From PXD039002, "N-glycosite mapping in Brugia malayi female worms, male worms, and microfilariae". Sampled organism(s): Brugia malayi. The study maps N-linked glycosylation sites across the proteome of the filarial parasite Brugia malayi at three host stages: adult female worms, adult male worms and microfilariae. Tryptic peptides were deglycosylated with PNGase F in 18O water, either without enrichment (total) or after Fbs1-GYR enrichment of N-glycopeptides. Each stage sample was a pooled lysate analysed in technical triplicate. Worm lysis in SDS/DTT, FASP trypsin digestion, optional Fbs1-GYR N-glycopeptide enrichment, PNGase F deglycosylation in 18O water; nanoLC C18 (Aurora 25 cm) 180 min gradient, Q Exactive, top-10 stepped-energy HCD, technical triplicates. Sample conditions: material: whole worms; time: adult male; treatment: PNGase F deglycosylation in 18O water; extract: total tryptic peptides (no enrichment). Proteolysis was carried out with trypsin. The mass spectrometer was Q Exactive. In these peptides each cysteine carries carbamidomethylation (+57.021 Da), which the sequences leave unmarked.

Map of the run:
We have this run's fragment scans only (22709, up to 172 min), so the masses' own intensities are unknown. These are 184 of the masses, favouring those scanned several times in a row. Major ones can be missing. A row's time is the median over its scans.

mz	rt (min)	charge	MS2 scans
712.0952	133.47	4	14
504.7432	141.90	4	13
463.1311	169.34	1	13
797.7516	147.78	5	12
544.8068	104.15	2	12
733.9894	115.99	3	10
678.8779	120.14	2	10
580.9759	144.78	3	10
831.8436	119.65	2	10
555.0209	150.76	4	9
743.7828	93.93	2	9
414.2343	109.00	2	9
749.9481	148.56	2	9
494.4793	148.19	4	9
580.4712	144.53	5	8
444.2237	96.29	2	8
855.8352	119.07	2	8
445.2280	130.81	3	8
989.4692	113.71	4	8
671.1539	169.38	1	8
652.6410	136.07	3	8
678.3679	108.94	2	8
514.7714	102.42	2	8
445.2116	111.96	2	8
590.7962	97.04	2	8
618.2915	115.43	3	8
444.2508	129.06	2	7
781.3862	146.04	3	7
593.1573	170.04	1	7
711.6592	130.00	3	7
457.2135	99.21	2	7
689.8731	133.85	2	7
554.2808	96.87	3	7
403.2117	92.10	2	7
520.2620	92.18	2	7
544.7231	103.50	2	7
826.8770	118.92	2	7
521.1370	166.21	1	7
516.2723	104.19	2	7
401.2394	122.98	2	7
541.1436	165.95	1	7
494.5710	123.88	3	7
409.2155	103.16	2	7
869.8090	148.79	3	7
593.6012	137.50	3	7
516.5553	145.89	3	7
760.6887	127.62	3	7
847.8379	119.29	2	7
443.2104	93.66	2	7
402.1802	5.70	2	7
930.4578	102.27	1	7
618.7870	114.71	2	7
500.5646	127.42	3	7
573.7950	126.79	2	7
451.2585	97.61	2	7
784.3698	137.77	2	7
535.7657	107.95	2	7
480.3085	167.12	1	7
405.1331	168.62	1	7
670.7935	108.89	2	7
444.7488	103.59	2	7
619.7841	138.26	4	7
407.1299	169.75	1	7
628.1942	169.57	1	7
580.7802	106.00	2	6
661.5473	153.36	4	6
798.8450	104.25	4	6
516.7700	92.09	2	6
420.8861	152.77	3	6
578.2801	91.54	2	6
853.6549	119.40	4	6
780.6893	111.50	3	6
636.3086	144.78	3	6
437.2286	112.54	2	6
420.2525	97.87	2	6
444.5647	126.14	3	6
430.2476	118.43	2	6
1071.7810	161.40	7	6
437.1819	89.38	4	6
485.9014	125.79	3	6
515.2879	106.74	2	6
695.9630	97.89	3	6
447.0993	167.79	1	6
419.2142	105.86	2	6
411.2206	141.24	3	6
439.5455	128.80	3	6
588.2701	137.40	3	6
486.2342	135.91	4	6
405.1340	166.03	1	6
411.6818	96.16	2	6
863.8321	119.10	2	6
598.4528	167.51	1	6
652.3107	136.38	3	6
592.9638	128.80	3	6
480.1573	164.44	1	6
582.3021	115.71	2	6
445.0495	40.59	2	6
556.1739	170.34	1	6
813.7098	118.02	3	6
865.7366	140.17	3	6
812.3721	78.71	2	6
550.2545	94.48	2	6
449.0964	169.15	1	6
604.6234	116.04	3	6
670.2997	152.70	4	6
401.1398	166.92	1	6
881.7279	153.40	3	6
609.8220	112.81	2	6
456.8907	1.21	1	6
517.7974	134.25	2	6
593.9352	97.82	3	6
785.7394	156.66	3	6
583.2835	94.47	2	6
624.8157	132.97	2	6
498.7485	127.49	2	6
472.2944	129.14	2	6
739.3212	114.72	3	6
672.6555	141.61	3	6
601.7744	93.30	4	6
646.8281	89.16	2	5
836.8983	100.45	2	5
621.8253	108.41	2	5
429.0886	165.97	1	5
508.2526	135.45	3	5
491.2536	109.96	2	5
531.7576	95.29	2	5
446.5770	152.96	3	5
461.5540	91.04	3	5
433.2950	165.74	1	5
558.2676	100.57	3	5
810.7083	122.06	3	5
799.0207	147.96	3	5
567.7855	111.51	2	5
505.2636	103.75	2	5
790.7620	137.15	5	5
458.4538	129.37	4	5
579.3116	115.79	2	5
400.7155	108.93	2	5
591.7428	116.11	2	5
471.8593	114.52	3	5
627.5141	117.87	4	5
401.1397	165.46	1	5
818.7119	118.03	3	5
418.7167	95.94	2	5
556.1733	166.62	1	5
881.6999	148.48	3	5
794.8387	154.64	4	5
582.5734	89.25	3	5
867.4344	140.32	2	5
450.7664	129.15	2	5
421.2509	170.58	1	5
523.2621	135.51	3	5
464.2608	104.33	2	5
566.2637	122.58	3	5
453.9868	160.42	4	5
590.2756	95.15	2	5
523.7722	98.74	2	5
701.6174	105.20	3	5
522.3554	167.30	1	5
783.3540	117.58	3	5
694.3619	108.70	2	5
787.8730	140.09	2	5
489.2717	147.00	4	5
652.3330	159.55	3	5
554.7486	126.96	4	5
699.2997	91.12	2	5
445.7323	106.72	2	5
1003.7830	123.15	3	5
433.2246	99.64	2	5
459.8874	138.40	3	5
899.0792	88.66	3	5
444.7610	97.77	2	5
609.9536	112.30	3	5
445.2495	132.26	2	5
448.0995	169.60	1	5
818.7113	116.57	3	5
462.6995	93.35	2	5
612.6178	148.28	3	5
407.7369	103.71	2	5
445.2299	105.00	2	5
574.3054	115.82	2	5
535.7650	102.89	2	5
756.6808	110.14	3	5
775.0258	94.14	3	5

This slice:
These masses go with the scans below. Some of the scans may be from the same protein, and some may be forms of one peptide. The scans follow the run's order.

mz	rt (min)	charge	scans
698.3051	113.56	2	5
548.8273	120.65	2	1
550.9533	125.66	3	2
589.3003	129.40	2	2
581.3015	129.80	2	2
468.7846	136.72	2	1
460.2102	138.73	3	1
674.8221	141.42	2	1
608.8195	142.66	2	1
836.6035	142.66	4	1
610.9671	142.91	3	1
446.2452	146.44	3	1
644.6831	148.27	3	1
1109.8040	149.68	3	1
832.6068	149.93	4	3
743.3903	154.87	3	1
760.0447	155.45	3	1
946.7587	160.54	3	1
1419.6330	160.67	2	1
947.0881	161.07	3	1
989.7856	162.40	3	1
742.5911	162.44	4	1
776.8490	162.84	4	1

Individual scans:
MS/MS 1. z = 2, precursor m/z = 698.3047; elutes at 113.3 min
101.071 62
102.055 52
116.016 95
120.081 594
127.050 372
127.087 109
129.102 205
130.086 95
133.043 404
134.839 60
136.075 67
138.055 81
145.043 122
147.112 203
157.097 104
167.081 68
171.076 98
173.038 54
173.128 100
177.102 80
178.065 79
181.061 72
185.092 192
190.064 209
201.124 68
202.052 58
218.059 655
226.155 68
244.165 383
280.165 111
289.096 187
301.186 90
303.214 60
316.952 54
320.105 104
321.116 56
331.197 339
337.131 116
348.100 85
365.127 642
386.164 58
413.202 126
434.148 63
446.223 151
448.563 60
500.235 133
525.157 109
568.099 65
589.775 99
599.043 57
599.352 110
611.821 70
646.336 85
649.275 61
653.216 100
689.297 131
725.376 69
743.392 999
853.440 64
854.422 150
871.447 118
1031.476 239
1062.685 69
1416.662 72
Assigned peaks: 147.112 y1 +K; 244.165 y2 +P; 331.197 y3 +S; 446.223 y4 +D; 646.336 y6 +SL; 743.392 y7 +P; 871.447 y8 +Q; 1031.476 y9 +C; 589.775 y10^2 +F; 218.059 b2 +CG; 365.127 b3 +F; 525.157 b4 +C; 653.216 b5 +Q; 129.102 y1-H2O; 130.086 y1-NH3; 226.155 y2-H2O; 725.376 y7-H2O; 853.440 y8-H2O; 854.422 y8-NH3; 133.043 a1; 190.064 a2; 337.131 a3; 689.297 precursor-H2O^2; 157.097 int. PS-CO; 167.081 int. PS-H2O; 173.128 int. SL-CO; 185.092 int. PS; 201.124 int. SL; 289.096 int. CQ; 413.202 int. PSLD; 500.235 int. PSLDS; 101.071 imm(Q); 120.081 imm(F)
Ranked matches: {"CGFCQPSLDSPK": "firm, 99%"}
Source protein: Bm5053 (Bm5053, A0A0H5SEQ6)

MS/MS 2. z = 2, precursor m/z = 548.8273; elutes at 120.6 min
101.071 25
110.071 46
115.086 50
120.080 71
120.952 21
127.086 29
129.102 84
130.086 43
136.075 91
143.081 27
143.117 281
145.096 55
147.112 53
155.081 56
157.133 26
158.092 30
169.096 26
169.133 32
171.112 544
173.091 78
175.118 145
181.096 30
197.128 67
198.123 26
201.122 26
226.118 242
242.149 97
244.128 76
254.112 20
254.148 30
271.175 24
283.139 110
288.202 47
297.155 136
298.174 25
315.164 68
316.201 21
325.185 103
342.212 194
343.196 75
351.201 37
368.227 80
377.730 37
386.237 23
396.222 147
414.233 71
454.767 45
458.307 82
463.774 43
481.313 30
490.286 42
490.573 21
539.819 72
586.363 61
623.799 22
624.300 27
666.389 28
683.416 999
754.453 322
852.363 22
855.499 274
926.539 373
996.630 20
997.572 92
Assigned peaks: 175.118 y1 +R; 288.202 y2 +L; 458.307 y4 +GI; 586.363 y5 +Q; 683.416 y6 +P; 342.212 y6^2; 754.453 y7 +A; 377.730 y7^2; 855.499 y8 +T; 926.539 y9 +A; 463.774 y9^2; 997.572 y10 +A; 171.112 b2 +VA; 242.149 b3 +A; 343.196 b4 +T; 414.233 b5 +A; 158.092 y1-NH3; 271.175 y2-NH3; 666.389 y6-NH3; 454.767 y9-H2O^2; 490.286 y10-H2O^2; 325.185 b4-H2O; 396.222 b5-H2O; 143.117 a2; 386.237 a5; 539.819 precursor-H2O^2; 115.086 int. AA-CO; 143.081 int. AA; 145.096 int. AT-CO; 155.081 int. AT-H2O; 169.096 int. AP; 173.091 int. AT; 198.123 int. PQ-CO; 226.118 int. PQ; 244.128 int. AAT; 283.139 int. PQG; 297.155 int. APQ; 315.164 int. AATA; 101.071 imm(Q)
Ranked matches: {"VAATAPQGILR": "firm, 99%"}
Source protein: Clathrin heavy chain (bma-chc-1, A0A0H5SLM6)

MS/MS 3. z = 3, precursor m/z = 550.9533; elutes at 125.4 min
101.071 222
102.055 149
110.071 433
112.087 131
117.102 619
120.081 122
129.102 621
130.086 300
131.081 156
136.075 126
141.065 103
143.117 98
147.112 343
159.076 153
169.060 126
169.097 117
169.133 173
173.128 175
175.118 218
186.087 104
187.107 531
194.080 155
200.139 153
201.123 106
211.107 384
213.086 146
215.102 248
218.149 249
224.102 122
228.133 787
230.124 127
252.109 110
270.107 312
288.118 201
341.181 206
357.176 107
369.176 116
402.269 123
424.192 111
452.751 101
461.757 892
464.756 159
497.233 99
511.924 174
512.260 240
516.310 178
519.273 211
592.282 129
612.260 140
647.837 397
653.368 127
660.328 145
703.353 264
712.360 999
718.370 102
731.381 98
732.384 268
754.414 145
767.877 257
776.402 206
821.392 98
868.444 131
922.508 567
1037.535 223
Assigned peaks: 147.112 y1 +K; 218.149 y2 +A; 402.269 y4 +AL; 516.310 y5 +N; 653.368 y6 +H; 754.414 y7 +T; 922.508 y9 +PA; 461.757 y9^2; 1037.535 y10 +D; 519.273 y10^2; 647.837 y13^2 +GTV; 712.360 y14^2 +E; 228.133 b2 +VQ; 357.176 b3 +E; 129.102 y1-H2O; 130.086 y1-NH3; 201.123 y2-NH3; 452.751 y9-H2O^2; 703.353 y14-H2O^2; 767.877 y15-NH3^2; 211.107 b2-NH3; 497.233 b5-H2O; 200.139 a2; 131.081 int. GT-CO; 141.065 int. GT-H2O; 159.076 int. GT; 169.097 int. PA; 186.087 int. NA; 187.107 int. VD-CO; 213.086 int. DP; 215.102 int. VD; 252.109 int. HN; 270.107 int. EGT-H2O; 288.118 int. EGT; 424.192 int. ATHN; 592.282 int. PATHNA; 101.071 imm(Q); 102.055 imm(E); 110.071 imm(H)
Ranked matches: {"VQEGTVDPATHNALAK": "firm, 99%"}
Source protein: Clathrin heavy chain (bma-chc-1, A0A0H5SLM6)

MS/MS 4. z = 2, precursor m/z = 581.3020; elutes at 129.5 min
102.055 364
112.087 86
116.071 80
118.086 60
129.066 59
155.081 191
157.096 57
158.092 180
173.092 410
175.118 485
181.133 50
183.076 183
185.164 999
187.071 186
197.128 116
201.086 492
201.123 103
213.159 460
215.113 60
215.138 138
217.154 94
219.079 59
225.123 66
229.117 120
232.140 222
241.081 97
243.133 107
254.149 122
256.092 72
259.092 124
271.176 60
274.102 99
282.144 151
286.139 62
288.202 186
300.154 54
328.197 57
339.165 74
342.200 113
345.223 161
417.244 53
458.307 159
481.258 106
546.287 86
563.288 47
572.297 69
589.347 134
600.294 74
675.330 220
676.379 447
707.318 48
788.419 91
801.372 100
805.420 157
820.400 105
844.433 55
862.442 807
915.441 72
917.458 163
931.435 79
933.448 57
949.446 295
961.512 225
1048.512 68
Assigned peaks: 175.118 y1 +R; 232.140 y2 +G; 345.223 y3 +L; 458.307 y4 +L; 589.347 y5 +M; 676.379 y6 +S; 805.420 y7 +E; 862.442 y8 +G; 961.512 y9 +V; 481.258 y9^2; 201.086 b2 +EA; 300.154 b3 +V; 158.092 y1-NH3; 215.113 y2-NH3; 328.197 y3-NH3; 844.433 y8-H2O; 183.076 b2-H2O; 282.144 b3-H2O; 339.165 b4-H2O; 102.055 a1; 173.092 a2; 572.297 precursor-H2O^2; 157.096 int. VG; 187.071 int. GE; 219.079 int. SM; 256.092 int. GES-H2O; 274.102 int. GES; 286.139 int. VGE; 112.087 imm(R-NH3)
Ranked matches: {"EAVGESMLLGR": "firm, 99%"}
Source protein: Bm5053 (Bm5053, A0A0H5SEQ6)

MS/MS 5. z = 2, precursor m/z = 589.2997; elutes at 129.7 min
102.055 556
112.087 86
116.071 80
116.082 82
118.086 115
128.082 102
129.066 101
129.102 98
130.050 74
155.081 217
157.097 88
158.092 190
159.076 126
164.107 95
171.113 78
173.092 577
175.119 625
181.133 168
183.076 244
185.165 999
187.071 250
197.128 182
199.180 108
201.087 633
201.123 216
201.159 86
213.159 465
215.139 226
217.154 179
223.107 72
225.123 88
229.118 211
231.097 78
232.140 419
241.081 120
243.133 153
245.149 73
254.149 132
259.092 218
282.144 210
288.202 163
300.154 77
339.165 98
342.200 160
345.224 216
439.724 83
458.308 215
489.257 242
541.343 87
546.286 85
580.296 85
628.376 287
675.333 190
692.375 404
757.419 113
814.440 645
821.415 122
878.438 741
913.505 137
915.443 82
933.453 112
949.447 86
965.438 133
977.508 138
Against scan 4, the neutral mass is about 16.00 Da heavier. The peaks in common include that scan's b2, b3, y1, y2, y3 and y4. Shifted by that mass, divided by the ion's charge: scan 4's y6 to 692.375, y7 to 821.415, y8 to 878.438, y9 to 977.508, y9^2 to 489.257.
Assigned peaks: 175.119 y1 +R; 232.140 y2 +G; 345.224 y3 +L; 458.308 y4 +L; 692.375 y6 +SM[Oxidation]; 821.415 y7 +E; 878.438 y8 +G; 439.724 y8^2; 977.508 y9 +V; 489.257 y9^2; 201.087 b2 +EA; 300.154 b3 +V; 158.092 y1-NH3; 541.343 y5-CH4SO; 628.376 y6-CH4SO; 757.419 y7-CH4SO; 814.440 y8-CH4SO; 913.505 y9-CH4SO; 183.076 b2-H2O; 282.144 b3-H2O; 339.165 b4-H2O; 102.055 a1; 173.092 a2; 580.296 precursor-H2O^2; 129.102 int. VG-CO; 157.097 int. VG; 159.076 int. GE-CO; 171.113 int. AV; 187.071 int. GE; 112.087 imm(R-NH3)
Ranked matches: {"EAVGESM[Oxidation]LLGR": "firm, 99%"}
Source protein: Bm5053 (Bm5053, A0A0H5SEQ6)

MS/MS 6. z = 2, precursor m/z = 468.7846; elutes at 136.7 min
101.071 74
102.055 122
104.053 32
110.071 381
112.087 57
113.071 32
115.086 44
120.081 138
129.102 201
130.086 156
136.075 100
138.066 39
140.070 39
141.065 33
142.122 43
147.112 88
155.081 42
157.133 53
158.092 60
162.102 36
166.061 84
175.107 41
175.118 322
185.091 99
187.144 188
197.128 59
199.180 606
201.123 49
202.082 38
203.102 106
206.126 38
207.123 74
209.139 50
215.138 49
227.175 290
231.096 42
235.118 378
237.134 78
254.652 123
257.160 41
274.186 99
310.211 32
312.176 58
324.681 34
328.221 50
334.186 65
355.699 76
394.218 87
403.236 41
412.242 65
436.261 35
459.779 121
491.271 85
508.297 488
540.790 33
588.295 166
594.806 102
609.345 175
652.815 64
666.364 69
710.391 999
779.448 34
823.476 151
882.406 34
Assigned peaks: 175.118 y1 +R; 274.186 y2 +V; 508.297 y4 +PH; 254.652 y4^2; 609.345 y5 +T; 710.391 y6 +T; 355.699 y6^2; 823.476 y7 +L; 412.242 y7^2; 227.175 b2 +IL; 328.221 b3 +T; 158.092 y1-NH3; 257.160 y2-NH3; 394.218 y3-NH3; 491.271 y4-NH3; 403.236 y7-H2O^2; 310.211 b3-H2O; 199.180 a2; 459.779 precursor-H2O^2; 175.107 int. TT-CO; 185.091 int. TT-H2O; 187.144 int. LT-CO; 197.128 int. LT-H2O; 203.102 int. TT; 207.123 int. PH-CO; 209.139 int. HV-CO; 215.138 int. LT; 235.118 int. PH; 237.134 int. HV; 334.186 int. PHV; 110.071 imm(H); 112.087 imm(R-NH3)
Ranked matches: {"ILTTPHVR": "firm, 99%"}
Source protein: Bm5053 (Bm5053, A0A0H5SEQ6)

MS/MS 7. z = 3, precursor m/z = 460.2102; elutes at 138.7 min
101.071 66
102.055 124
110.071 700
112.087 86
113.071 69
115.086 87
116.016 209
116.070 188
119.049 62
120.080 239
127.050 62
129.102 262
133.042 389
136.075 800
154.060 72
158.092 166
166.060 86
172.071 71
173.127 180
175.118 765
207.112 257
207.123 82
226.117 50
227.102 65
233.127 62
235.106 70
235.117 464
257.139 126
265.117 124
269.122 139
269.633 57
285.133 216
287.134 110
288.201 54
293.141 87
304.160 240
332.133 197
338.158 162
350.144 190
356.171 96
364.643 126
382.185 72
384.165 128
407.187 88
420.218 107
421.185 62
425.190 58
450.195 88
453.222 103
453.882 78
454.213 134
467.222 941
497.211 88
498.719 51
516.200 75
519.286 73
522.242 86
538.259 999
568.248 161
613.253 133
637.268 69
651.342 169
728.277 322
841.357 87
Assigned peaks: 175.118 y1 +R; 304.160 y2 +E; 467.222 y3 +Y; 538.259 y4 +A; 269.633 y4^2; 651.342 y5 +L; 350.144 b3 +DPH; 497.211 b4 +F; 568.248 b5 +A; 728.277 b6 +C; 364.643 b6^2; 841.357 b7 +L; 421.185 b7^2; 158.092 y1-NH3; 287.134 y2-NH3; 450.195 y3-NH3; 332.133 b3-H2O; 207.112 int. AY-CO; 207.123 int. PH-CO; 235.106 int. AY; 235.117 int. PH; 257.139 int. HF-CO; 285.133 int. HF; 356.171 int. HFA; 382.185 int. PHF; 453.222 int. PHFA; 516.200 int. HFAC; 613.253 int. PHFAC; 102.055 imm(E); 110.071 imm(H); 112.087 imm(R-NH3); 120.080 imm(F); 133.042 imm(C(cam)); 136.075 imm(Y)
Ranked matches: {"DPHFACLAYER": "firm, 99%"}
Source protein: Clathrin heavy chain (bma-chc-1, A0A0H5SLM6)

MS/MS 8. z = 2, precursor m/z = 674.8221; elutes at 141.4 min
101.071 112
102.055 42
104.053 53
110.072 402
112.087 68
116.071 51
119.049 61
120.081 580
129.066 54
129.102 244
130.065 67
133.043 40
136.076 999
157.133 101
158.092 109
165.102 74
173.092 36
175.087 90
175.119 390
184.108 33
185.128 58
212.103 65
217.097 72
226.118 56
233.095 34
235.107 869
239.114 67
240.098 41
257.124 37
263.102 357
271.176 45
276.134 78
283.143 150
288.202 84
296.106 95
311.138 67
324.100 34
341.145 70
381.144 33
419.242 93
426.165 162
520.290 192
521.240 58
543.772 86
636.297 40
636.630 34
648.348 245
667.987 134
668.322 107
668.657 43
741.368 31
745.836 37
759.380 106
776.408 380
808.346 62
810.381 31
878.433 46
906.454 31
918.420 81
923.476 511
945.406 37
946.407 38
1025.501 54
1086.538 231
Assigned peaks: 175.119 y1 +R; 288.202 y2 +L; 419.242 y3 +M; 520.290 y4 +T; 648.348 y5 +Q; 776.408 y6 +Q; 923.476 y7 +F; 1086.538 y8 +Y; 543.772 y8^2; 263.102 b2 +DF; 426.165 b3 +Y; 158.092 y1-NH3; 271.176 y2-NH3; 759.380 y6-NH3; 906.454 y7-NH3; 235.107 a2; 233.095 int. TM; 257.124 int. QQ; 276.134 int. FQ; 283.143 int. FY-CO; 311.138 int. FY; 101.071 imm(Q); 104.053 imm(M); 112.087 imm(R-NH3); 120.081 imm(F); 136.076 imm(Y)
Ranked matches: {"DFYFQQTMLR": "firm, 99%"}
Source protein: Lactoylglutathione lyase (Bm9083, A0A0K0JY22)

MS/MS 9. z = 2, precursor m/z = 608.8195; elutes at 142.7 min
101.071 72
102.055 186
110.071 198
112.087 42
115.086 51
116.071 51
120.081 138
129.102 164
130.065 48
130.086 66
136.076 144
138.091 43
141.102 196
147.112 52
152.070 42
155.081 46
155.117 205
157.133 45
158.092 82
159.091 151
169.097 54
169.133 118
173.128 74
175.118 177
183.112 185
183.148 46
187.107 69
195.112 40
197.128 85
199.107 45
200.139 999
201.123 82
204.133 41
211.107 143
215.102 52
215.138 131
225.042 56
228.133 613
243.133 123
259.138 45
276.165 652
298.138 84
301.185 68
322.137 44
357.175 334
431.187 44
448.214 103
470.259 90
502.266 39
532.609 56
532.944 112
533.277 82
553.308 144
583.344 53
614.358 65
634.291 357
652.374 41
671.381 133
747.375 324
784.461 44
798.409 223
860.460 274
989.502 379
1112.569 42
Assigned peaks: 175.118 y1 +R; 276.165 y2 +T; 448.214 y4 +GD; 634.291 y5 +W; 747.375 y6 +I; 860.460 y7 +I; 989.502 y8 +E; 228.133 b2 +NL; 357.175 b3 +E; 470.259 b4 +I; 583.344 b5 +I; 158.092 y1-NH3; 259.138 y2-NH3; 431.187 y4-NH3; 211.107 b2-NH3; 200.139 a2; 215.138 int. LE-CO; 243.133 int. LE; 102.055 imm(E); 112.087 imm(R-NH3); 159.091 imm(W)
Ranked matches: {"NLEIIWGDTR": "firm, 99%"}
Source protein: receptor protein-tyrosine kinase (bma-let-23, A0A0I9N7Q7)

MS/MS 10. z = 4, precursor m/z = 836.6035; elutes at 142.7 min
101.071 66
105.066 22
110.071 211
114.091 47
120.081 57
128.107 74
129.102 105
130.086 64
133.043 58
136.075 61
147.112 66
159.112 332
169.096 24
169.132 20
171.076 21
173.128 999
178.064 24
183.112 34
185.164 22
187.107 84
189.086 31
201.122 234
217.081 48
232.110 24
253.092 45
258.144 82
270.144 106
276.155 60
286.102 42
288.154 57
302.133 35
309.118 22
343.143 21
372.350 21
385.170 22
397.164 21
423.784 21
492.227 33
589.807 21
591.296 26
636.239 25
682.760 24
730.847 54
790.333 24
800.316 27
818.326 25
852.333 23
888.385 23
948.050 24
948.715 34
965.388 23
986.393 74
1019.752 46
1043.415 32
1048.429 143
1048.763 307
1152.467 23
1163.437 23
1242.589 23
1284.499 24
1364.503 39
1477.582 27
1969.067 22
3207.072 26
Assigned peaks: 147.112 y1 +K; 276.155 y2 +E; 492.227 y4 +TD; 591.296 y5 +V; 888.385 y7 +HC; 1163.437 y9 +CD; 1364.503 y11 +SN; 682.760 y11^2; 852.333 y20^3; 948.050 y23^3 +TSV; 986.393 y24^3 +D; 1048.429 y26^3 +SV; 201.122 b2 +SI; 288.154 b3 +S; 129.102 y1-H2O; 130.086 y1-NH3; 258.144 y2-H2O; 183.112 b2-H2O; 270.144 b3-H2O; 173.128 a2; 159.112 int. SV-CO; 169.096 int. SV-H2O; 171.076 int. TS-H2O; 187.107 int. SV; 189.086 int. TS; 217.081 int. DT; 253.092 int. DH; 302.133 int. SVD; 397.164 int. HCV; 101.071 imm(Q); 110.071 imm(H); 133.043 imm(C(cam)); 136.075 imm(Y); 1048.763 y26^3+i
Ranked matches: {"SISVDTSVDHYM[Oxidation]QCQVLSNCDHCVTDEK": "good, 90%"}
Source protein: Bm5053 (Bm5053, A0A0H5SEQ6)

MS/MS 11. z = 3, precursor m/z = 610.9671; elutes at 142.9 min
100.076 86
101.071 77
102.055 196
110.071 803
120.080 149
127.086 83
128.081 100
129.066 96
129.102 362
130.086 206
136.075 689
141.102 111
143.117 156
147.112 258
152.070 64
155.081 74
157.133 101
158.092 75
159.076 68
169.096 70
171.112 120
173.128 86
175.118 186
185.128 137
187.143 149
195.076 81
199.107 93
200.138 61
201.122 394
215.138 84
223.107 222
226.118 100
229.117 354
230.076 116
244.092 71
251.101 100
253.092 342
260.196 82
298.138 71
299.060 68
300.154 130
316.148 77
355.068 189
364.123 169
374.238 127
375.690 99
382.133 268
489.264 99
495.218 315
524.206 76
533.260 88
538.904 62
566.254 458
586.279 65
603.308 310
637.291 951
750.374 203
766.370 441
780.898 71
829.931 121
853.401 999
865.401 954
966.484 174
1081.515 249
Assigned peaks: 147.112 y1 +K; 260.196 y2 +L; 374.238 y3 +N; 489.264 y4 +D; 603.308 y5 +N; 766.370 y6 +Y; 853.401 y7 +S; 966.484 y8 +I; 1081.515 y9 +D; 253.092 b2 +HD; 382.133 b3 +E; 495.218 b4 +I; 566.254 b5 +A; 637.291 b6 +A; 750.374 b7 +I; 375.690 b7^2; 865.401 b8 +D; 533.260 b10^2 +IS; 129.102 y1-H2O; 130.086 y1-NH3; 586.279 y5-NH3; 780.898 y14-H2O^2; 364.123 b3-H2O; 157.133 int. IA-CO; 173.128 int. IS-CO; 185.128 int. IA; 201.122 int. IS; 223.107 int. SY-CO; 229.117 int. ID; 230.076 int. ND; 251.101 int. SY; 298.138 int. DIS-H2O; 300.154 int. AID; 316.148 int. DIS; 102.055 imm(E); 110.071 imm(H); 136.075 imm(Y)
Ranked matches: {"HDEIAAIDISYNDNLK": "firm, 99%"}
Source protein: receptor protein-tyrosine kinase (bma-let-23, A0A0I9N7Q7)

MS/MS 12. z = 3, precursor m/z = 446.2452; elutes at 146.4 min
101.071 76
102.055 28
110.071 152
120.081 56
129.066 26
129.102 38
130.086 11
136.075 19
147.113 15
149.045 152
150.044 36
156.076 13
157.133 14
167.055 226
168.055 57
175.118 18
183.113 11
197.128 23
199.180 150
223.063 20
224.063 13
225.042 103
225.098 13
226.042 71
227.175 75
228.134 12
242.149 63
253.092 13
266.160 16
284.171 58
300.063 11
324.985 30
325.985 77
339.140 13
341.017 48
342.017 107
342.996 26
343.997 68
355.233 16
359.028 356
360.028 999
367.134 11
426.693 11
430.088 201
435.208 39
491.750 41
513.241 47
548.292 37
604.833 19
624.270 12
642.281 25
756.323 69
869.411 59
Assigned peaks: 147.113 y1 +K; 284.171 y2 +H; 513.241 y5 +GGD; 642.281 y6 +E; 756.323 y7 +N; 869.411 y8 +L; 435.208 y8^2; 491.750 y9^2 +I; 548.292 y10^2 +L; 604.833 y11^2 +L; 129.066 b2 +GA; 242.149 b3 +L; 355.233 b4 +L; 129.102 y1-H2O; 130.086 y1-NH3; 266.160 y2-H2O; 624.270 y6-H2O; 426.693 y8-NH3^2; 101.071 a2; 102.055 imm(E); 110.071 imm(H)
Ranked matches: {"GALLILNEGGDHK": "firm, 99%"}
Source protein: Nucleolar protein 56 (Bma-nol-56, A0A4E9FEM3)

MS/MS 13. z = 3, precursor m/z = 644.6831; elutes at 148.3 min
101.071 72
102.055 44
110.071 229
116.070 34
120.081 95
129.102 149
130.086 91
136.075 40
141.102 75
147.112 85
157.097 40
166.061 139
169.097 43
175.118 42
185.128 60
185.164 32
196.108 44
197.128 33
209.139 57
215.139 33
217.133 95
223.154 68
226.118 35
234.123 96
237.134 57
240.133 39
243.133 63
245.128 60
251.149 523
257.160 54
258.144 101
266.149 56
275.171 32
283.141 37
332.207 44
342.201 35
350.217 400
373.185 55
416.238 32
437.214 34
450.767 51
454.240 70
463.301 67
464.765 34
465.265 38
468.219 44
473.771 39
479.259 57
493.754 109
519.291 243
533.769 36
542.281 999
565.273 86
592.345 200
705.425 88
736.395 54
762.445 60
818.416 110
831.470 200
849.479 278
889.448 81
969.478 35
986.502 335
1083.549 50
Assigned peaks: 147.112 y1 +K; 275.171 y2 +Q; 519.291 y4 +PF; 818.416 y7 +GNQ; 889.448 y8 +A; 986.502 y9 +P; 493.754 y9^2; 1083.549 y10 +P; 542.281 y10^2; 251.149 b2 +LH; 350.217 b3 +V; 463.301 b4 +I; 592.345 b5 +E; 705.425 b6 +I; 762.445 b7 +G; 849.479 b8 +S; 473.771 b9^2 +P; 129.102 y1-H2O; 130.086 y1-NH3; 257.160 y2-H2O; 258.144 y2-NH3; 969.478 y9-NH3; 533.769 y10-NH3^2; 332.207 b3-H2O; 831.470 b8-H2O; 416.238 b8-H2O^2; 464.765 b9-H2O^2; 223.154 a2; 141.102 int. PA-CO; 169.097 int. PA; 209.139 int. HV-CO; 215.139 int. IE-CO; 217.133 int. PF-CO; 226.118 int. QP; 237.134 int. HV; 243.133 int. IE; 245.128 int. PF; 266.149 int. PPA; 342.201 int. VIE; 373.185 int. QPF; 437.214 int. PPAGN; 468.219 int. PAGNQ; 479.259 int. HVIE; 565.273 int. PPAGNQ; 101.071 imm(Q); 102.055 imm(E); 110.071 imm(H); 120.081 imm(F); 465.265 b9-H2O^2+i
Ranked matches: {"LHVIEIGSPPAGNQPFQK": "firm, 99%"}
Source protein: Clathrin heavy chain (bma-chc-1, A0A0H5SLM6)

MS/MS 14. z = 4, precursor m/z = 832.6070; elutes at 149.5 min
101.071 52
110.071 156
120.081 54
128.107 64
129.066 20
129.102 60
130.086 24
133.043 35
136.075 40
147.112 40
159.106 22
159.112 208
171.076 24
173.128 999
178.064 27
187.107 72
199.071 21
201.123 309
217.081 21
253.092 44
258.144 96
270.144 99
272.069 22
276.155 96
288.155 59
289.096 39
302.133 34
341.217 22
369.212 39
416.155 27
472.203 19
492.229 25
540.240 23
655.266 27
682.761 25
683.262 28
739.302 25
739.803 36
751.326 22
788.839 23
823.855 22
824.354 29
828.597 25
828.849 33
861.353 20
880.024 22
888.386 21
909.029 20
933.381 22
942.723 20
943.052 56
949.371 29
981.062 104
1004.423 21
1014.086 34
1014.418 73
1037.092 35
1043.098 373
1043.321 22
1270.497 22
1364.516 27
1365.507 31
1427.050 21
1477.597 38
Compared with scan 10, the neutral mass is about 15.99 Da lighter. Shared peaks include scan 10's b2, b3, y1, y2, y4, y7, y11 and y11^2. Moved by the same mass, divided by the ion's charge: scan 10's y23^3 to 942.723, y24^3 to 981.062, y26^3 to 1043.098.
Assigned peaks: 147.112 y1 +K; 276.155 y2 +E; 492.229 y4 +TD; 751.326 y6 +CV; 888.386 y7 +H; 1364.516 y11; 682.761 y11^2; 1477.597 y12 +L; 739.302 y12^2; 788.839 y13^2 +V; 880.024 y21^3; 909.029 y22^3 +S; 942.723 y23^3 +T; 981.062 y24^3 +D; 1014.086 y25^3 +V; 1043.098 y26^3 +S; 201.123 b2 +SI; 288.155 b3 +S; 129.102 y1-H2O; 130.086 y1-NH3; 258.144 y2-H2O; 270.144 b3-H2O; 369.212 b4-H2O; 173.128 a2; 159.112 int. SV-CO; 187.107 int. SV; 199.071 int. DT-H2O; 217.081 int. DT; 253.092 int. DH; 289.096 int. QC; 302.133 int. SVD; 341.217 int. QVL; 416.155 int. DHY; 101.071 imm(Q); 110.071 imm(H); 133.043 imm(C(cam)); 136.075 imm(Y); 683.262 y11^2+i; 739.803 y12^2+i; 943.052 y23^3+i; 1014.418 y25^3+i
Ranked matches: {"SISVDTSVDHYMQCQVLSNCDHCVTDEK": "firm, 99%"}
Source protein: Bm5053 (Bm5053, A0A0H5SEQ6)

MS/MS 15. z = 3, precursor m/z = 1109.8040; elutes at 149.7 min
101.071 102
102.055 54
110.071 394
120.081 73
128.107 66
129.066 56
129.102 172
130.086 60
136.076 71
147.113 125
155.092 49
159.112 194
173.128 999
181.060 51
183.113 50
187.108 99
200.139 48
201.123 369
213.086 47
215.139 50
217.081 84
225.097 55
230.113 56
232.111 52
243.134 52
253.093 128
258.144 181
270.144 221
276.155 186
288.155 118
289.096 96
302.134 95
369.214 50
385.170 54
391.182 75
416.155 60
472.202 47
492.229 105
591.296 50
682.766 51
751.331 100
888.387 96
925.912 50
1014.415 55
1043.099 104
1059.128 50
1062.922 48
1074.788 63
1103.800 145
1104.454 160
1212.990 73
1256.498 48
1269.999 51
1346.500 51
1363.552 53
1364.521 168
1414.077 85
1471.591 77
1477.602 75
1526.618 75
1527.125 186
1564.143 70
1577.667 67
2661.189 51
Same neutral mass as scan 14, at another charge and at about the same time. The peaks in common include scan 14's y2, y4, y6, y7, y11, y11^2, y12 and y26^3.
Assigned peaks: 147.113 y1 +K; 276.155 y2 +E; 391.182 y3 +D; 492.229 y4 +T; 591.296 y5 +V; 751.331 y6 +C; 888.387 y7 +H; 1364.521 y11; 682.766 y11^2; 1477.602 y12 +L; 1269.999 y20^2; 1564.143 y26^2; 1043.099 y26^3; 201.123 b2 +SI; 288.155 b3 +S; 925.912 b16^2; 1526.618 b26^2; 129.102 y1-H2O; 130.086 y1-NH3; 258.144 y2-H2O; 1346.500 y11-H2O; 183.113 b2-H2O; 270.144 b3-H2O; 369.214 b4-H2O; 173.128 a2; 1103.800 precursor-H2O^3; 159.112 int. SV-CO; 187.108 int. SV; 217.081 int. DT; 225.097 int. DH-CO; 253.093 int. DH; 289.096 int. QC; 302.134 int. SVD; 416.155 int. DHY; 101.071 imm(Q); 102.055 imm(E); 110.071 imm(H); 136.076 imm(Y); 1527.125 b26^2+i
Ranked matches: {"SISVDTSVDHYMQCQVLSNCDHCVTDEK": "good, 90%"}
Source protein: Bm5053 (Bm5053, A0A0H5SEQ6)

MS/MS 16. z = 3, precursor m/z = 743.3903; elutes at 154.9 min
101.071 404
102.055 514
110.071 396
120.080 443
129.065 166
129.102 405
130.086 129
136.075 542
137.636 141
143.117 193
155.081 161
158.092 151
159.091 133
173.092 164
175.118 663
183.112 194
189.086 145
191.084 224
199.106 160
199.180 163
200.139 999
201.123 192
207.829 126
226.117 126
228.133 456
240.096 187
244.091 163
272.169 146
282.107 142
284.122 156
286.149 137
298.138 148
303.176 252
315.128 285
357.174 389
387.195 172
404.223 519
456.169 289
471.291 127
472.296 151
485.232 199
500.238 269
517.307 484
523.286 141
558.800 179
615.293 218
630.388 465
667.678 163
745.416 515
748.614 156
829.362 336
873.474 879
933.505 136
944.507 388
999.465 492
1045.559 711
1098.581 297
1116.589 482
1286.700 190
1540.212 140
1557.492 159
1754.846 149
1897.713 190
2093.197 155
Assigned peaks: 175.118 y1 +R; 303.176 y2 +Q; 404.223 y3 +T; 517.307 y4 +L; 630.388 y5 +L; 745.416 y6 +D; 873.474 y7 +Q; 944.507 y8 +A; 1045.559 y9 +T; 523.286 y9^2; 1116.589 y10 +A; 558.800 y10^2; 1286.700 y12 +GI; 667.678 y18^3; 228.133 b2 +NL; 357.174 b3 +E; 485.232 b4 +Q; 829.362 b7 +SEQ; 999.465 b9 +IG; 158.092 y1-NH3; 286.149 y2-NH3; 387.195 y3-NH3; 1098.581 y10-H2O; 200.139 a2; 155.081 int. AT-H2O; 173.092 int. AT; 244.091 int. QD; 315.128 int. AQD; 101.071 imm(Q); 102.055 imm(E)
Ranked matches: {"NLEQSEQIGIATAQDLLTQR": "firm, 99%"}
Source protein: BMA-SNAP-29 (Bma-snap-29, A0A0J9XQV1)

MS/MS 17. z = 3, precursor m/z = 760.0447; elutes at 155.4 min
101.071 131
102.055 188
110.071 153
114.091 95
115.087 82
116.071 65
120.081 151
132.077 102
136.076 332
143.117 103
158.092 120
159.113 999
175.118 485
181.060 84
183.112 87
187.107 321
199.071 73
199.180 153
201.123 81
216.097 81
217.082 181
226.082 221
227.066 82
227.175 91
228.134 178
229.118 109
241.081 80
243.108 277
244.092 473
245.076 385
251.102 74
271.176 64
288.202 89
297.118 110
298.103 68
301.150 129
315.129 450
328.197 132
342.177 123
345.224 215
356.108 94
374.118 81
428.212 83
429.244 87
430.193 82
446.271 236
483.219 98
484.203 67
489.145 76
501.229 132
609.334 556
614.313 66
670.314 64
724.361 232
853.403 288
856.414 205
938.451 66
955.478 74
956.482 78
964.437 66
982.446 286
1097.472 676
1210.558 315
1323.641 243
Assigned peaks: 175.118 y1 +R; 288.202 y2 +L; 345.224 y3 +G; 446.271 y4 +T; 609.334 y5 +Y; 724.361 y6 +D; 853.403 y7 +E; 982.446 y8 +E; 1097.472 y9 +D; 1210.558 y10 +I; 1323.641 y11 +L; 187.107 b2 +SV; 301.150 b3 +N; 430.193 b4 +E; 501.229 b5 +A; 614.313 b6 +L; 856.414 b8 +NQ; 955.478 b9 +V; 158.092 y1-NH3; 271.176 y2-NH3; 328.197 y3-NH3; 429.244 y4-NH3; 964.437 y8-H2O; 483.219 b5-H2O; 484.203 b5-NH3; 938.451 b9-NH3; 159.113 a2; 199.180 int. LI-CO; 201.123 int. ID-CO; 216.097 int. NE-CO; 217.082 int. DE-CO; 226.082 int. NE-H2O; 227.066 int. DE-H2O; 227.175 int. LI; 228.134 int. LN; 229.118 int. ID; 243.108 int. NQ; 244.092 int. NE; 245.076 int. DE; 297.118 int. NEA-H2O; 315.129 int. NEA; 342.177 int. NQV; 356.108 int. DEE-H2O; 374.118 int. DEE; 428.212 int. NEAL; 489.145 int. DEED; 101.071 imm(Q); 102.055 imm(E); 136.076 imm(Y); 956.482 b9+i
Ranked matches: {"SVNEALNQVLIDEEDYTGLR": "firm, 99%"}
Source protein: Clathrin heavy chain (bma-chc-1, A0A0H5SLM6)

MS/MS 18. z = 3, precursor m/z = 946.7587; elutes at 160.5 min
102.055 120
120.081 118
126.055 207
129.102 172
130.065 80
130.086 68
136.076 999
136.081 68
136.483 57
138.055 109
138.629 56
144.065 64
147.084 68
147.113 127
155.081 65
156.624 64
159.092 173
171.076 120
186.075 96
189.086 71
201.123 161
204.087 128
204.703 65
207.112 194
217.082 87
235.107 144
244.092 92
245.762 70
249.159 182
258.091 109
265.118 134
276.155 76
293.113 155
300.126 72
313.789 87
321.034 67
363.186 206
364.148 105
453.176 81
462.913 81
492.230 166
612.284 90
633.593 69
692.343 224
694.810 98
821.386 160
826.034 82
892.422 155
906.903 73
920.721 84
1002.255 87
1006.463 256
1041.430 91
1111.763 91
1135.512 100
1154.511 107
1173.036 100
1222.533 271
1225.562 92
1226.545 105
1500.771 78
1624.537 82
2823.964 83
Assigned peaks: 147.113 y1 +K; 276.155 y2 +E; 363.186 y3 +S; 492.230 y4 +E; 692.343 y6 +SL; 821.386 y7 +E; 892.422 y8 +A; 1006.463 y9 +N; 1135.512 y10 +E; 1222.533 y11 +S; 1041.430 b8; 1154.511 b9 +I; 1225.562 b10 +A; 129.102 y1-H2O; 130.086 y1-NH3; 249.159 a2; 189.086 int. SE-CO; 201.123 int. SL; 207.112 int. AY-CO; 217.082 int. SE; 235.107 int. AY; 244.092 int. EN; 265.118 int. YE-CO; 293.113 int. YE; 364.148 int. AYE; 102.055 imm(E); 136.076 imm(Y); 159.092 imm(W)
Ranked matches: {"IYNGYEDWIAYEVSENAESLESEK": "firm, 99%"}
Source protein: Bm5053 (Bm5053, A0A0H5SEQ6)

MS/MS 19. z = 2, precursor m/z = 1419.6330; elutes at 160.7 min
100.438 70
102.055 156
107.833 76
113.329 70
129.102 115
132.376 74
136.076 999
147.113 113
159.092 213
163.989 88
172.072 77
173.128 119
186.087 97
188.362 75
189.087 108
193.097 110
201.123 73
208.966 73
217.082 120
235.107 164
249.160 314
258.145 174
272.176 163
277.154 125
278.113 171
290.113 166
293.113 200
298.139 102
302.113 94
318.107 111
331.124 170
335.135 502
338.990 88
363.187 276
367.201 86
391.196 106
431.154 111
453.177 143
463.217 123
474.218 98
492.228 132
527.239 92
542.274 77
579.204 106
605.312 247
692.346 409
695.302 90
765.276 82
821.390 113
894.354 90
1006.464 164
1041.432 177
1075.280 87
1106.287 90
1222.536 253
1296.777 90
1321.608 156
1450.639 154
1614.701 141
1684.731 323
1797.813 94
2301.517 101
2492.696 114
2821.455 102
The same neutral mass as scan 18, at another charge and at about the same time. Shared peaks include that scan's b8, y1, y3, y4, y6, y7, y9 and y11.
Assigned peaks: 147.113 y1 +K; 363.187 y3 +SE; 492.228 y4 +E; 605.312 y5 +L; 692.346 y6 +S; 821.390 y7 +E; 1006.464 y9 +NA; 1222.536 y11 +SE; 1321.608 y12 +V; 1450.639 y13 +E; 1684.731 y15 +AY; 1797.813 y16 +I; 277.154 b2 +IY; 391.196 b3 +N; 1041.432 b8; 129.102 y1-H2O; 258.145 y2-H2O; 474.218 y4-H2O; 249.160 a2; 172.072 int. NG; 173.128 int. SL-CO; 186.087 int. NA; 189.087 int. SE-CO; 201.123 int. SL; 217.082 int. SE; 235.107 int. AY; 278.113 int. YN; 293.113 int. YE; 302.113 int. DW; 331.124 int. SEN; 335.135 int. YNG; 431.154 int. EDW; 463.217 int. AYEV; 102.055 imm(E); 136.076 imm(Y); 159.092 imm(W)
Ranked matches: {"IYNGYEDWIAYEVSENAESLESEK": "firm, 99%"}
Source protein: Bm5053 (Bm5053, A0A0H5SEQ6)

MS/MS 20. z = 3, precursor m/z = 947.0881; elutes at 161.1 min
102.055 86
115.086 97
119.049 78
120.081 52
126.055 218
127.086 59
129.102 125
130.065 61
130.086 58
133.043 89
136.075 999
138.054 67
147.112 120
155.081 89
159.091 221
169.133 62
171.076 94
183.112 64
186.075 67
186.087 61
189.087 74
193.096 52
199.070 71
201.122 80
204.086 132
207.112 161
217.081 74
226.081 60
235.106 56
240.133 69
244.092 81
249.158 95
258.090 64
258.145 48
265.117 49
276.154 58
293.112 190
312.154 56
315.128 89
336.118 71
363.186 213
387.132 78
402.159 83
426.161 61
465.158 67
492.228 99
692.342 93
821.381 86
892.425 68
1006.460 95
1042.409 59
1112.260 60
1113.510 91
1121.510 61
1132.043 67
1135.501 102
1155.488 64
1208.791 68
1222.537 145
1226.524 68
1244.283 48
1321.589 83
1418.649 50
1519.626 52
Against scan 18, the neutral mass is about 0.99 Da heavier. Shared peaks include that scan's y3, y4, y6, y7, y8, y9, y10 and y11. Shifted by that mass: that scan's b8 to 1042.409, b9 to 1155.488, b10 to 1226.524.
Assigned peaks: 147.112 y1 +K; 276.154 y2 +E; 363.186 y3 +S; 492.228 y4 +E; 692.342 y6 +SL; 821.381 y7 +E; 892.425 y8 +A; 1006.460 y9 +N; 1135.501 y10 +E; 1222.537 y11 +S; 1321.589 y12 +V; 1042.409 b8; 1155.488 b9 +I; 1226.524 b10 +A; 129.102 y1-H2O; 130.086 y1-NH3; 258.145 y2-H2O; 130.065 y2-NH3^2; 249.158 a2; 183.112 int. SL-H2O; 186.087 int. NA; 189.087 int. SE-CO; 199.070 int. SE-H2O; 201.122 int. SL; 207.112 int. AY-CO; 217.081 int. SE; 226.081 int. EN-H2O; 235.106 int. AY; 244.092 int. EN; 265.117 int. YE-CO; 293.112 int. YE; 315.128 int. ENA; 336.118 int. YN[Deamidated]G; 402.159 int. SENA; 465.158 int. N[Deamidated]GYE; 102.055 imm(E); 136.075 imm(Y); 159.091 imm(W)
Ranked matches: {"IYN[Deamidated]GYEDWIAYEVSENAESLESEK": "good, 85%"}
Source protein: Bm5053 (Bm5053, A0A0H5SEQ6)

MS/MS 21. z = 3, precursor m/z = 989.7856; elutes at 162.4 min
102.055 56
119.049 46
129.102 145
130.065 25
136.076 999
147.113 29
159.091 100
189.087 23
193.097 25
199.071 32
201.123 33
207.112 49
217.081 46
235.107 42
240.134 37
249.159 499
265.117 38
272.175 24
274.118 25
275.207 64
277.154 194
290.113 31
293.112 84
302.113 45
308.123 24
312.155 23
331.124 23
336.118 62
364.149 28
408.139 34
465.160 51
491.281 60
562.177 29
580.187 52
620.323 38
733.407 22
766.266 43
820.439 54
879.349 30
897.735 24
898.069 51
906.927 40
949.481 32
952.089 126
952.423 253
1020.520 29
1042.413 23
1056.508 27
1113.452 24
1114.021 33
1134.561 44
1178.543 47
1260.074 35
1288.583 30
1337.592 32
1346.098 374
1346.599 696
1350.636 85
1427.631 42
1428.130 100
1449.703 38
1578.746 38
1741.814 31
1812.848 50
Relative to scan 20, this peptide measures about 128.09 Da heavier. The peaks in common include scan 20's b8 and y1. Shifted by that mass: scan 20's y3 to 491.281 (y4 here), y4 to 620.323 (y5 here), y6 to 820.439 (y7 here), y7 to 949.481 (y8 here), y8 to 1020.520 (y9 here).
Assigned peaks: 147.113 y1 +K; 275.207 y2 +K; 491.281 y4 +SE; 620.323 y5 +E; 733.407 y6 +L; 820.439 y7 +S; 949.481 y8 +E; 1020.520 y9 +A; 1134.561 y10 +N; 1350.636 y12 +SE; 1449.703 y13 +V; 1578.746 y14 +E; 1741.814 y15 +Y; 1812.848 y16 +A; 906.927 y16^2; 1056.508 y18^2 +WI; 1114.021 y19^2 +D; 1178.543 y20^2 +E; 1260.074 y21^2 +Y; 1288.583 y22^2 +G; 1346.098 y23^2 +N[Deamidated]; 897.735 y23^3; 1427.631 y24^2 +Y; 952.089 y24^3; 277.154 b2 +IY; 1042.413 b8; 129.102 y1-H2O; 1337.592 y23-NH3^2; 249.159 a2; 189.087 int. SE-CO; 199.071 int. SE-H2O; 201.123 int. SL; 207.112 int. AY-CO; 217.081 int. SE; 235.107 int. AY; 265.117 int. YE-CO; 274.118 int. DW-CO; 293.112 int. YE; 302.113 int. DW; 331.124 int. SEN; 336.118 int. YN[Deamidated]G; 364.149 int. AYE; 408.139 int. YED; 465.160 int. N[Deamidated]GYE; 102.055 imm(E); 136.076 imm(Y); 159.091 imm(W); 898.069 y23^3+i; 952.423 y24^3+i; 1346.599 y23^2+i; 1428.130 y24^2+i
Ranked matches: {"IYN[Deamidated]GYEDWIAYEVSENAESLESEKK": "firm, 99%"}
Source protein: Bm5053 (Bm5053, A0A0H5SEQ6)

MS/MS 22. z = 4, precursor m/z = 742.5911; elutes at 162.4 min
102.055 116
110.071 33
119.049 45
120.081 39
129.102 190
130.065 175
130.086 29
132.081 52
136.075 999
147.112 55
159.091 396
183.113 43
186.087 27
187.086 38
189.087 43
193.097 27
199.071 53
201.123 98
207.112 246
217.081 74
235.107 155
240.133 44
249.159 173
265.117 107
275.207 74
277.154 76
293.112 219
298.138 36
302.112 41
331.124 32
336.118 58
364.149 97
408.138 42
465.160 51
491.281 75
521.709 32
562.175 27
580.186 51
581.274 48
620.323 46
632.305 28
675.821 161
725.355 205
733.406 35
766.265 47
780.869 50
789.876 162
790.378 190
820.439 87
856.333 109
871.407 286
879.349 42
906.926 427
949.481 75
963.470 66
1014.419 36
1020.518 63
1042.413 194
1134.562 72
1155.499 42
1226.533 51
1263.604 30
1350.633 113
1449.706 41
The same neutral mass as scan 21, at another charge and at about the same time. The peaks in common include scan 21's y6, y7, y8, y9, y10, y12, y13 and y16^2.
Assigned peaks: 147.112 y1 +K; 275.207 y2 +K; 491.281 y4 +SE; 620.323 y5 +E; 733.406 y6 +L; 820.439 y7 +S; 949.481 y8 +E; 1020.518 y9 +A; 1134.562 y10 +N; 1263.604 y11 +E; 632.305 y11^2; 1350.633 y12 +S; 675.821 y12^2; 1449.706 y13 +V; 725.355 y13^2; 789.876 y14^2 +E; 871.407 y15^2 +Y; 581.274 y15^3; 906.926 y16^2 +A; 963.470 y17^2 +I; 277.154 b2 +IY; 856.333 b7; 1042.413 b8 +W; 1155.499 b9 +I; 1226.533 b10 +A; 129.102 y1-H2O; 130.086 y1-NH3; 780.869 y14-H2O^2; 249.159 a2; 1014.419 a8; 183.113 int. SL-H2O; 186.087 int. NA; 189.087 int. SE-CO; 199.071 int. SE-H2O; 201.123 int. SL; 207.112 int. AY-CO; 217.081 int. SE; 235.107 int. AY; 265.117 int. YE-CO; 293.112 int. YE; 302.112 int. DW; 331.124 int. SEN; 336.118 int. YN[Deamidated]G; 364.149 int. AYE; 408.138 int. YED; 465.160 int. N[Deamidated]GYE; 102.055 imm(E); 136.075 imm(Y); 159.091 imm(W); 790.378 y14^2+i
Ranked matches: {"IYN[Deamidated]GYEDWIAYEVSENAESLESEKK": "good, 90%"}
Source protein: Bm5053 (Bm5053, A0A0H5SEQ6)

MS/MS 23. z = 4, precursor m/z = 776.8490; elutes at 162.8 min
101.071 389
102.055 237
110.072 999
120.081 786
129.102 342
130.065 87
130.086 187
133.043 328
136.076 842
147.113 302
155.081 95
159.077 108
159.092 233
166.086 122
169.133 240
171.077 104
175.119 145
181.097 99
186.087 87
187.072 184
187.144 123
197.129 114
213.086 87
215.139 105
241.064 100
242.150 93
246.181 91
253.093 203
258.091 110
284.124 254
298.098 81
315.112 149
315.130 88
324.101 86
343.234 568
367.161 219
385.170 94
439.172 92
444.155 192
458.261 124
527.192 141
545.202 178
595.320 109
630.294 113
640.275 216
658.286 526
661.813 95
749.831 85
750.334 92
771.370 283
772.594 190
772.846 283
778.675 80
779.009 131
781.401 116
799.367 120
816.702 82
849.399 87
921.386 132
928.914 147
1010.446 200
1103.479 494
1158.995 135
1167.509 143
Assigned peaks: 147.113 y1 +K; 246.181 y2 +V; 343.234 y3 +P; 458.261 y4 +D; 595.320 y5 +H; 781.401 y6 +W; 749.831 y12^2; 799.367 y13^2 +V; 928.914 y15^2 +CV; 1010.446 y16^2 +Y; 1103.479 y18^2 +GE; 1167.509 y19^2 +Q; 778.675 y19^3; 258.091 b2 +CP; 315.112 b3 +G; 444.155 b4 +E; 545.202 b5 +T; 658.286 b6 +L; 771.370 b7 +I; 921.386 b23^3; 129.102 y1-H2O; 130.086 y1-NH3; 1158.995 y19-NH3^2; 527.192 b5-H2O; 640.275 b6-H2O; 133.043 a1; 630.294 a6; 772.594 precursor-NH3^4; 155.081 int. PG; 159.077 int. GE-CO; 169.133 int. PV-CO; 186.087 int. QG; 187.072 int. GE; 187.144 int. TL-CO; 197.129 int. PV; 213.086 int. DP; 215.139 int. TL; 242.150 int. IQ; 253.093 int. HD; 284.124 int. PGE; 298.098 int. HC; 315.130 int. QGE; 324.101 int. YC; 385.170 int. PGET; 439.172 int. WHD; 101.071 imm(Q); 102.055 imm(E); 110.072 imm(H); 136.076 imm(Y); 159.092 imm(W); 750.334 y12^2+i; 772.846 precursor-NH3^4+i; 779.009 y19^3+i
Ranked matches: {"CPGETLIQGEYCVVHCAEGYWHDPVK": "firm, 99%"}
Source protein: receptor protein-tyrosine kinase (bma-let-23, A0A0I9N7Q7)

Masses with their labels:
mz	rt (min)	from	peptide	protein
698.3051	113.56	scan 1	CGFCQPSLDSPK	Bm5053 (A0A0H5SEQ6)
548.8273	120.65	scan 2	VAATAPQGILR	bma-chc-1
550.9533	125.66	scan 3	VQEGTVDPATHNALAK	bma-chc-1
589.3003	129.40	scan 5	EAVGESM[Oxidation]LLGR	Bm5053 (A0A0H5SEQ6)
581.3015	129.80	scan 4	EAVGESMLLGR	Bm5053 (A0A0H5SEQ6)
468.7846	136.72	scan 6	ILTTPHVR	Bm5053 (A0A0H5SEQ6)
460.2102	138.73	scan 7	DPHFACLAYER	bma-chc-1
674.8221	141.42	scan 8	DFYFQQTMLR	Lactoylglutathione lyase (A0A0K0JY22)
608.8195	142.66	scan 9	NLEIIWGDTR	bma-let-23
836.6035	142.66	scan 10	SISVDTSVDHYM[Oxidation]QCQVLSNCDHCVTDEK	Bm5053 (A0A0H5SEQ6)
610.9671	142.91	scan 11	HDEIAAIDISYNDNLK	bma-let-23
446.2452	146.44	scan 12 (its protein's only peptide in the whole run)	GALLILNEGGDHK	Bma-nol-56 (rests on one peptide)
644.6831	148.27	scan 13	LHVIEIGSPPAGNQPFQK	bma-chc-1
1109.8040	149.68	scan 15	SISVDTSVDHYMQCQVLSNCDHCVTDEK	Bm5053 (A0A0H5SEQ6)
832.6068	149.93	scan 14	SISVDTSVDHYMQCQVLSNCDHCVTDEK	Bm5053 (A0A0H5SEQ6)
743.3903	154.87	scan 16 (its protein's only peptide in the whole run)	NLEQSEQIGIATAQDLLTQR	Bma-snap-29 (rests on one peptide)
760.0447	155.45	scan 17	SVNEALNQVLIDEEDYTGLR	bma-chc-1
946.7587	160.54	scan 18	IYNGYEDWIAYEVSENAESLESEK	Bm5053 (A0A0H5SEQ6)
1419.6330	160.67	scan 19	IYNGYEDWIAYEVSENAESLESEK	Bm5053 (A0A0H5SEQ6)
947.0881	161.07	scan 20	IYN[Deamidated]GYEDWIAYEVSENAESLESEK	Bm5053 (A0A0H5SEQ6)
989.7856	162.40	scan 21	IYN[Deamidated]GYEDWIAYEVSENAESLESEKK	Bm5053 (A0A0H5SEQ6)
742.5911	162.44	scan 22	IYN[Deamidated]GYEDWIAYEVSENAESLESEKK	Bm5053 (A0A0H5SEQ6)
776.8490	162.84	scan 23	CPGETLIQGEYCVVHCAEGYWHDPVK	bma-let-23

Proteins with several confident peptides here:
- Scans 1, 4, 5, 6, 10, 14, 15, 18, 19, 20, 21 and 22: 6 peptides of Bm5053 (Bm5053, A0A0H5SEQ6). These scans cover residues 235-259, 262-280 and 384-423 of its 602 residues.
- Scans 2, 3, 7, 13 and 17: 5 peptides of Clathrin heavy chain (bma-chc-1, A0A0H5SLM6). These scans cover residues 228-245, 383-393, 868-883, 915-925 and 1464-1483 of its 1694 residues.
- Scans 9, 11 and 23: 3 peptides of receptor protein-tyrosine kinase (bma-let-23, A0A0I9N7Q7). These scans cover residues 115-140 and 306-331 of its 1277 residues.